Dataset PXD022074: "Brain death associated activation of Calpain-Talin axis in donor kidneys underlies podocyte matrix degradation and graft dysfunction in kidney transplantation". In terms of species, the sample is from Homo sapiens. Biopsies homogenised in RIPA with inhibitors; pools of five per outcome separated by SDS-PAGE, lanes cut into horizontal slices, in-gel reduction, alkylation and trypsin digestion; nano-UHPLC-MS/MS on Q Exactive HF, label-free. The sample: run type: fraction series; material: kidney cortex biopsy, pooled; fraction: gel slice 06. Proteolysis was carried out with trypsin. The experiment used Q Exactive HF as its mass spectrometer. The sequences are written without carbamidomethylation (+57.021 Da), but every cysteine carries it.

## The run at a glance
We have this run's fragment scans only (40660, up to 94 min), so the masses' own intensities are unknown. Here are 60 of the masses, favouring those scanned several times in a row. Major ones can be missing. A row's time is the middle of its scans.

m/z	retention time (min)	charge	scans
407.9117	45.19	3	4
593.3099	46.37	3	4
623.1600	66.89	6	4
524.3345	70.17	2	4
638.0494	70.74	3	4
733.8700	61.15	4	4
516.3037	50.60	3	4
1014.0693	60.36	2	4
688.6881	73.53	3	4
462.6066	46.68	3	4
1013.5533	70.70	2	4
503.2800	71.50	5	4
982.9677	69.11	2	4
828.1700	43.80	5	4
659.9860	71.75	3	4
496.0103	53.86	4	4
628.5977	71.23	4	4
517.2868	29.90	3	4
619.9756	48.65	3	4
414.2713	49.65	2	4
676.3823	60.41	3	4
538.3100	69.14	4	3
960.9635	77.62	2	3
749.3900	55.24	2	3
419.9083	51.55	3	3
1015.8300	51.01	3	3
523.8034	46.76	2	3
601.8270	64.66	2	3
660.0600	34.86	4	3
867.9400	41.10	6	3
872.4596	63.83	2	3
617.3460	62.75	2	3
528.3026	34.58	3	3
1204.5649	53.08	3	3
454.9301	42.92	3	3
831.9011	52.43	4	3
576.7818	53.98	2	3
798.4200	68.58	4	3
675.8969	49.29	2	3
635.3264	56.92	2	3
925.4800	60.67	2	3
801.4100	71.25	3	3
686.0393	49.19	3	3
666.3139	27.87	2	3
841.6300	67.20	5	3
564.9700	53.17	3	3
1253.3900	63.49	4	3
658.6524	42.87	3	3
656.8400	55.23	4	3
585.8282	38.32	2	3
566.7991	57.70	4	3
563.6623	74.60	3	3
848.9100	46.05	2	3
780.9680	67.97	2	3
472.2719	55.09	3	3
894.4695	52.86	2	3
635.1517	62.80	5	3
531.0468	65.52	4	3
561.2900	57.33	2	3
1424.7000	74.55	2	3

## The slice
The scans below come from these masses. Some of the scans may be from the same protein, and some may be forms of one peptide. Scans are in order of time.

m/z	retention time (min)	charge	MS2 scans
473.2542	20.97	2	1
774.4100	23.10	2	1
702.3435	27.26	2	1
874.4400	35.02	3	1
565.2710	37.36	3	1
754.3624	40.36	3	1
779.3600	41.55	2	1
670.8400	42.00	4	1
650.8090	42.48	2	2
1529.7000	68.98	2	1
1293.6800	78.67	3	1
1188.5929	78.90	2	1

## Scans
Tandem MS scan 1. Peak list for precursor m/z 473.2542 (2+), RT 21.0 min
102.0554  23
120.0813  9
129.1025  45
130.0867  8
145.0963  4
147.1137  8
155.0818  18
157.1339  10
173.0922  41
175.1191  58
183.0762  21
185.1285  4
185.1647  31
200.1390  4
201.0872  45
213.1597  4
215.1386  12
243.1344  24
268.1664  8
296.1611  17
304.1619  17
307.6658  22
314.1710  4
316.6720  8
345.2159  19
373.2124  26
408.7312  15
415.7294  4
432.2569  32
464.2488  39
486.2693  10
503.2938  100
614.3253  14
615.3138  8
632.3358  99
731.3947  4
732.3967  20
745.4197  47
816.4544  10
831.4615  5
Peak identities: 175.1191 (y1+), 304.1619 (y2+), 432.2569 (y3+), 503.2938 (y4+), 632.3358 (y5+), 316.6720 (y5++), 745.4197 (y6+), 373.2124 (y6++), 816.4544 (y7+), 408.7312 (y7++), 201.0872 (b2+), 314.1710 (b3+), 486.2693 (y4-NH3+), 614.3253 (y5-H2O+), 615.3138 (y5-NH3+), 307.6658 (y5-H2O++), 183.0762 (b2-H2O+), 296.1611 (b3-H2O+), 102.0554 (a1+), 173.0922 (a2+), 464.2488 (parent-H2O++), 157.1339 (AL-CO internal), 185.1285 (AL internal), 200.1390 (AK internal), 215.1386 (LE-CO internal), 243.1344 (LE internal)
Best match: EALEAKER
Assignment confidence: 0.99

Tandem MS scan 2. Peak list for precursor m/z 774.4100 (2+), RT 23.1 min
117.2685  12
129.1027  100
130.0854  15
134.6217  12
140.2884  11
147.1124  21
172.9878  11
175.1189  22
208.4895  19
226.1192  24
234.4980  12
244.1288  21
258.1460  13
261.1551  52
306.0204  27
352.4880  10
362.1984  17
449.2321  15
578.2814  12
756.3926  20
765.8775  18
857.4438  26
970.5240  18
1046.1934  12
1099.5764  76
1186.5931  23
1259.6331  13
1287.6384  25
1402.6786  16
Peak identities: 147.1124 (y1+), 261.1551 (y2+), 362.1984 (y3+), 449.2321 (y4+), 578.2814 (y5+), 857.4438 (b7+), 970.5240 (b8+), 1099.5764 (b9+), 1186.5931 (b10+), 1287.6384 (b11+), 129.1027 (y1-H2O+), 130.0854 (y1-NH3+), 244.1288 (y2-NH3+), 765.8775 (parent-NH3++)
Best match: LTTQRQEIESTNK
Assignment confidence: 0.90

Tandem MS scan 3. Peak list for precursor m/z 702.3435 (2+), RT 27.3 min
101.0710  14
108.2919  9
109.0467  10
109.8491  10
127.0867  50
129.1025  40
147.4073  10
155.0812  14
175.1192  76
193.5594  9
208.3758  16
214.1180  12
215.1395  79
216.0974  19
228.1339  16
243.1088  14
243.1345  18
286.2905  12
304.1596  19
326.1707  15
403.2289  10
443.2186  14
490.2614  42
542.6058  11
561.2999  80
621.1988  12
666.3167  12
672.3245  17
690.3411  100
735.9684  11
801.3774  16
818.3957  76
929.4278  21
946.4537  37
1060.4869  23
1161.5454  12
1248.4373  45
Peak identities: 175.1192 (y1+), 304.1596 (y2+), 403.2289 (y3+), 490.2614 (y4+), 561.2999 (y5+), 690.3411 (y6+), 818.3957 (y7+), 946.4537 (y8+), 1060.4869 (y9+), 1161.5454 (y10+), 243.1345 (b2+), 672.3245 (y6-H2O+), 801.3774 (y7-NH3+), 929.4278 (y8-NH3+), 326.1707 (b3-H2O+), 215.1395 (a2+), 216.0974 (TN internal), 243.1088 (NQ internal), 101.0710 (Q immonium)
Best match: ELTNQQEASVER
Assignment confidence: 0.99

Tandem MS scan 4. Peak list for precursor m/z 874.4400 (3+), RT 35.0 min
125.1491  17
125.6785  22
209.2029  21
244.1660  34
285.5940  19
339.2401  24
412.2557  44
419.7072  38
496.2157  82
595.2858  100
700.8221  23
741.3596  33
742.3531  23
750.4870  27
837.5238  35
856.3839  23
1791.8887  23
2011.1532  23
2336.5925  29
Peak identities: no ion series assigned
Best match: no peptide assigned

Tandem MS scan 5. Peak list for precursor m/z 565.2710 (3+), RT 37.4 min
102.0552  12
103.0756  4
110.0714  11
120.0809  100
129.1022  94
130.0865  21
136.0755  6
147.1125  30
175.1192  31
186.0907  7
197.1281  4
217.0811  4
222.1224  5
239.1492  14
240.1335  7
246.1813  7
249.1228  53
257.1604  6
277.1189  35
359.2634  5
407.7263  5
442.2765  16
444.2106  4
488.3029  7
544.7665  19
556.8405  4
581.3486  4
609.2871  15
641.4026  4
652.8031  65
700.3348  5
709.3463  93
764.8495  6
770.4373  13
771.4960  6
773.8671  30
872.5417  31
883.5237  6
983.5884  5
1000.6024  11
Peak identities: 175.1192 (y1+), 442.2765 (y4+), 407.7263 (y7++), 544.7665 (y9++), 609.2871 (y10++), 652.8031 (y11++), 709.3463 (y12++), 773.8671 (y13++), 277.1189 (b2+), 581.3486 (y5-NH3+), 700.3348 (y12-H2O++), 249.1228 (a2+), 217.0811 (SE internal), 444.2106 (LSEN internal), 102.0552 (E immonium), 120.0809 (F immonium)
Best match: FELSENCSERPGLR
Assignment confidence: 0.99

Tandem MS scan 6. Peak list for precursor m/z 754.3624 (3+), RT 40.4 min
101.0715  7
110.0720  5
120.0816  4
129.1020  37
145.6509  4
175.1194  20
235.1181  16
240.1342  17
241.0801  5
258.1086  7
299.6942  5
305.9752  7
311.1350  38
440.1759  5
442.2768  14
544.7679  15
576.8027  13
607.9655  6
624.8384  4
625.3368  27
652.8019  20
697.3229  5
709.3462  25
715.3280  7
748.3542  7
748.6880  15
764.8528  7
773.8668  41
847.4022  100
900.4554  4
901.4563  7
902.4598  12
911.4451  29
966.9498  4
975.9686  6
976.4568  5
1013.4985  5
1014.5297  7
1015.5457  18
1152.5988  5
Relative to scan 5, this peptide measures about 567.27 Da heavier. Recurring here: that scan's y1+, y4+, y9++, y11++, y12++ and y13++.
Peak identities: 175.1194 (y1+), 442.2768 (y4+), 299.6942 (y5++), 544.7679 (y9++), 652.8019 (y11++), 709.3462 (y12++), 773.8668 (y13++), 847.4022 (y14++), 911.4451 (y15++), 975.9686 (y16++), 311.1350 (b3+), 440.1759 (b4+), 715.3280 (b6+), 764.8528 (y13-H2O++), 966.9498 (y16-H2O++), 697.3229 (b6-H2O+), 748.3542 (parent-H2O+++), 748.6880 (parent-NH3+++), 258.1086 (QE internal), 101.0715 (Q immonium), 120.0816 (F immonium)
Best match: (-17.03)-QAQEKFELSENCSERPGLR
Assignment confidence: 0.99

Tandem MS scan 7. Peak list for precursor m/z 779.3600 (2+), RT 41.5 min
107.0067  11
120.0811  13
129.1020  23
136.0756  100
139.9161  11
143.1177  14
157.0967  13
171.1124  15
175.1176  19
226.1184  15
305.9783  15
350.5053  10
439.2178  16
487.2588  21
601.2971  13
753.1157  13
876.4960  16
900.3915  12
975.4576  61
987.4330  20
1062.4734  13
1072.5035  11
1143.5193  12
Peak identities: 439.2178 (y3+), 987.4330 (y8+), 1143.5193 (y10+), 171.1124 (b2+), 129.1020 (y1-H2O+), 143.1177 (a2+), 136.0756 (Y immonium)
Best match: GLDEGVSCTSIYEK
Assignment confidence: 0.85
Close rivals: something unlisted (0.15)

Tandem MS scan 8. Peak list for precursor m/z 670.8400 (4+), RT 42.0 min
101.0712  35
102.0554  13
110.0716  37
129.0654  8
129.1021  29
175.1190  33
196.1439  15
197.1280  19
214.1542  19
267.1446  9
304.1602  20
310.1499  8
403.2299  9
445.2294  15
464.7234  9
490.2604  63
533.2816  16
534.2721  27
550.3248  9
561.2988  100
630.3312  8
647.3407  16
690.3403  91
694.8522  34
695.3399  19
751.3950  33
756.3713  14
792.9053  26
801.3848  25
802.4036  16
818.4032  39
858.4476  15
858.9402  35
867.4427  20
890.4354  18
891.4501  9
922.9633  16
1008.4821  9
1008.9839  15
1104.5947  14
Peak identities: 175.1190 (y1+), 304.1602 (y2+), 403.2299 (y3+), 490.2604 (y4+), 561.2988 (y5+), 690.3403 (y6+), 818.4032 (y7+), 1008.4821 (y17++), 867.4427 (b15++), 464.7234 (y8-H2O++), 533.2816 (b5-H2O+), 534.2721 (b5-NH3+), 267.1446 (b5-H2O++), 647.3407 (b6-NH3+), 890.4354 (b8-NH3+), 445.2294 (b8-H2O++), 630.3312 (b11-NH3++), 694.8522 (b12-NH3++), 751.3950 (b13-NH3++), 858.4476 (b15-H2O++), 858.9402 (b15-NH3++), 922.9633 (b16-NH3++), 101.0712 (a1+), 214.1542 (a2+), 310.1499 (TAH internal), 102.0554 (E immonium), 110.0716 (H immonium), 1008.9839 (y17++ isotope)
Best match: QLTAHLQDVNRELTNQQEASVER at M+1
Assignment confidence: 0.50
Close rivals: QLTAHLQDVN(+0.98)RELTNQQEASVER (0.15); QLTAHLQDVNRELTN(+0.98)QQEASVER (0.10); QLTAHLQ(+0.98)DVNRELTNQQEASVER (0.05); something unlisted (0.20)

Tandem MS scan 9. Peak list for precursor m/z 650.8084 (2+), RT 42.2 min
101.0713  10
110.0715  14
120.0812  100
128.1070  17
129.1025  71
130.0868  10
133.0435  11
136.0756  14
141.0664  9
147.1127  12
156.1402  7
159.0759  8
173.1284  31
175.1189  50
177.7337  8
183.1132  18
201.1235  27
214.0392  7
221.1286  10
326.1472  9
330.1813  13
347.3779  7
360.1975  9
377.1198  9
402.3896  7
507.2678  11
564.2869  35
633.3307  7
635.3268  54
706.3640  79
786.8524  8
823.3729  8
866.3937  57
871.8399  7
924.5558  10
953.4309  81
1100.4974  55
Peak identities: 175.1189 (y1+), 360.1975 (y3+), 507.2678 (y4+), 564.2869 (y5+), 635.3268 (y6+), 706.3640 (y7+), 866.3937 (y8+), 953.4309 (y9+), 1100.4974 (y10+), 201.1235 (b2+), 183.1132 (b2-H2O+), 330.1813 (b3-H2O+), 173.1284 (a2+), 101.0713 (Q immonium), 120.0812 (F immonium), 133.0435 (C(cam) immonium)
Best match: VTFSCAAGFGQR
Assignment confidence: 0.99

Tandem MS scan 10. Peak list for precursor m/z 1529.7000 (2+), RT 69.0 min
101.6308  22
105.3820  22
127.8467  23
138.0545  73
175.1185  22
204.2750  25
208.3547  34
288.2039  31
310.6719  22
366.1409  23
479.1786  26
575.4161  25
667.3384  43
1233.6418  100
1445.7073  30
Peak identities: 175.1185 (y1+), 288.2039 (y2+), 667.3384 (y5+), 1233.6418 (y10+)
Best match: SYNNIFTTSNEEPDPDPVQELTYDLR at M+1
Assignment confidence: 0.40
Close rivals: SYNNIFTTSN(+0.98)EEPDPDPVQELTYDLR (0.15); something unlisted (0.45)
A deamidated peptide is hard to tell from a heavier isotope of the unmodified one.

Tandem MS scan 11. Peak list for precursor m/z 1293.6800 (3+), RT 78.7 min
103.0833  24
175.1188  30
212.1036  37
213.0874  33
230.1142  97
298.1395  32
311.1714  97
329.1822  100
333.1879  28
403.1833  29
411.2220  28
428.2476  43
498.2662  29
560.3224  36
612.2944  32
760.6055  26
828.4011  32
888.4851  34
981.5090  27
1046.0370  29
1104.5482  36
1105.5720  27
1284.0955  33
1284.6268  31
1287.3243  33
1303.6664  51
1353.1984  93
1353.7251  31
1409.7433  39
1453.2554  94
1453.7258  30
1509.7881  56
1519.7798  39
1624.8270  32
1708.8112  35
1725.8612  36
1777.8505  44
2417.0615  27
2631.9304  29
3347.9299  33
Peak identities: 175.1188 (y1+), 333.1879 (y3+), 560.3224 (y5+), 888.4851 (y8+), 1104.5482 (y10+), 1519.7798 (y14+), 1777.8505 (y16+), 1046.0370 (y19++), 1303.6664 (y24++), 1353.1984 (y25++), 1409.7433 (y26++), 1453.2554 (y27++), 1509.7881 (y28++), 1624.8270 (y30++), 1725.8612 (y32++), 230.1142 (b2+), 329.1822 (b3+), 428.2476 (b4+), 212.1036 (b2-H2O+), 213.0874 (b2-NH3+), 311.1714 (b3-H2O+), 411.2220 (b4-NH3+), 612.2944 (b6-H2O+), 1287.3243 (parent-H2O+++), 403.1833 (VSDT internal)
Best match: QTVVSDTELSIVESSVISLLQ(+0.98)EAESKSELSQNISAR at M+1
Assignment confidence: 0.90

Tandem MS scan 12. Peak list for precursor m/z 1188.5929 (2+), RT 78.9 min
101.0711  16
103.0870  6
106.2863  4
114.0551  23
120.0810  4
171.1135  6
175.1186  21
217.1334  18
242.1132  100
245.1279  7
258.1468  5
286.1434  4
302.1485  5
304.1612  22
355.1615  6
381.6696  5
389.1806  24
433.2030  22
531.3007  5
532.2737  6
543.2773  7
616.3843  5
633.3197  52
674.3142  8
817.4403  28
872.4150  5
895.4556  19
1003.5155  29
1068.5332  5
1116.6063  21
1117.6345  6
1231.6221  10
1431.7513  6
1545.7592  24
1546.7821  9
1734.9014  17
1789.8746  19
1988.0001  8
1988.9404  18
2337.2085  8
Peak identities: 175.1186 (y1+), 304.1612 (y2+), 433.2030 (y3+), 532.2737 (y4+), 633.3197 (y5+), 817.4403 (y7+), 1003.5155 (y8+), 1116.6063 (y9+), 1231.6221 (y10+), 1431.7513 (y12+), 895.4556 (y16++), 1988.0001 (y18+), 114.0551 (b1+), 242.1132 (b2+), 389.1806 (b3+), 217.1334 (FP-CO internal), 245.1279 (FP internal), 258.1468 (GSL internal), 302.1485 (PFG internal), 101.0711 (Q immonium), 120.0810 (F immonium)
Best match: (+42.01)-AQFPTPFGGSLDIWAITVEER
Assignment confidence: 0.99

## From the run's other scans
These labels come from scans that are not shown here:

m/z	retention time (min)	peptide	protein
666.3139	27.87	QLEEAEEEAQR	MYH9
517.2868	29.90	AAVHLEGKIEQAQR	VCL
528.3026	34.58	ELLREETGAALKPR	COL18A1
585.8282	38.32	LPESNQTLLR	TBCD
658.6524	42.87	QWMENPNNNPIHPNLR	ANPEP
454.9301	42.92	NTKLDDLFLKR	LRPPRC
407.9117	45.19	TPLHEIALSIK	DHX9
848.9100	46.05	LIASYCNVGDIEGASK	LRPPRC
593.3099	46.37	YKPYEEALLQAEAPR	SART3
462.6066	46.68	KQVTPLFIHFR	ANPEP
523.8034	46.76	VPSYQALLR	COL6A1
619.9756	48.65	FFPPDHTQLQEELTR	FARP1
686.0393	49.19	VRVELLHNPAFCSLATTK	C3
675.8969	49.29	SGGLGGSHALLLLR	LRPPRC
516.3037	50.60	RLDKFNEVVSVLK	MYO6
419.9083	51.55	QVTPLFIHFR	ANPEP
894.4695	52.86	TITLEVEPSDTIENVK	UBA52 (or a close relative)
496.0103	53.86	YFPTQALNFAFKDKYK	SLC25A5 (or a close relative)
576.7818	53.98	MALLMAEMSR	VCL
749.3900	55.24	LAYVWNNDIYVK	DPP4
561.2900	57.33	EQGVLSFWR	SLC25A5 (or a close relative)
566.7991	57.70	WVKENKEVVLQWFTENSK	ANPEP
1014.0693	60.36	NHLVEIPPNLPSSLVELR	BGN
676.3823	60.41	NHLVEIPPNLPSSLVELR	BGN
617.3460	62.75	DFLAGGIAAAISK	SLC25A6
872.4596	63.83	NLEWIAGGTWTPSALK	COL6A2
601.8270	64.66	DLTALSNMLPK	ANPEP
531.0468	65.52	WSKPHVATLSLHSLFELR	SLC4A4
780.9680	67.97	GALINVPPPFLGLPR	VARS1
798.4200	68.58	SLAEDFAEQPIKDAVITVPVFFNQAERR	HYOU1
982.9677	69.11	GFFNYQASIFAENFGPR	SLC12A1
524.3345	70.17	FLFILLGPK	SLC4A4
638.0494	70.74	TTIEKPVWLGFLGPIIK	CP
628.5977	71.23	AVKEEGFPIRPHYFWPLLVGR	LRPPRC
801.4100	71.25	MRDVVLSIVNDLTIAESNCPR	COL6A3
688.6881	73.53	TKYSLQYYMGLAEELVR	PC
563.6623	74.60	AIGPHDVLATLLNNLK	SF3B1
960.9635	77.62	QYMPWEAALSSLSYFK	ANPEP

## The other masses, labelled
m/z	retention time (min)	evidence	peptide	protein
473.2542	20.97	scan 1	EALEAKER	DCTN1
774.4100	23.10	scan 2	LTTQRQEIESTNK	ITSN1
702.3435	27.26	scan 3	ELTNQQEASVER	DCTN1
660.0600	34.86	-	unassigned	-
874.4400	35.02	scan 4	unassigned	-
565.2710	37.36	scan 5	FELSENCSERPGLR	DCTN1
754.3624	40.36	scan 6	(-17.03)-QAQEKFELSENCSERPGLR	DCTN1
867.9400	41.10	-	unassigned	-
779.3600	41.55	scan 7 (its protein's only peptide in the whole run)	GLDEGVSCTSIYEK	ATP13A3 (rests on one peptide)
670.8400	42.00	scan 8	QLTAHLQDVNRELTNQQEASVER at M+1 (uncertain)	DCTN1, if the peptide is right
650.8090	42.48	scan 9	VTFSCAAGFGQR	DCTN1
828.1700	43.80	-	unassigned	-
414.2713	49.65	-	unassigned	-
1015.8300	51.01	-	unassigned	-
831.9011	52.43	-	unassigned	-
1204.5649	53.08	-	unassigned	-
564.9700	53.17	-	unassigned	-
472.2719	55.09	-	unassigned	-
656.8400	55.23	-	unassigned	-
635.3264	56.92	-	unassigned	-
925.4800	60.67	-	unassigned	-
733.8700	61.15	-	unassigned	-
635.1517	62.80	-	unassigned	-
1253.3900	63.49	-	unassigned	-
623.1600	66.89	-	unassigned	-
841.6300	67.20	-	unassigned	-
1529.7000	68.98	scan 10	SYNNIFTTSNEEPDPDPVQELTYDLR at M+1 (only a guess)	WDR11, if the peptide is right
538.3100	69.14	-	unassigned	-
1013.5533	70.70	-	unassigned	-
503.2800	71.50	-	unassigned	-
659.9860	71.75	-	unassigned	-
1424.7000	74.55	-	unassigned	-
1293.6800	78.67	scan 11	QTVVSDTELSIVESSVISLLQ(+0.98)EAESKSELSQNISAR at M+1	WDR11
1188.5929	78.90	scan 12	(+42.01)-AQFPTPFGGSLDIWAITVEER	ITSN1

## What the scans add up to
- Scans 1, 3, 5, 6 and 9: 5 peptides of Dynactin subunit 1 (DCTN1, Q14203). These scans cover residues 285-292, 533-544, 625-643 and 1248-1259 of its 1278 residues. Scan 8 may belong here too.
- Scans 2 and 12: 2 peptides of Intersectin-1 (ITSN1, Q15811). These scans cover residues 2-22 and 503-515 of its 1721 residues.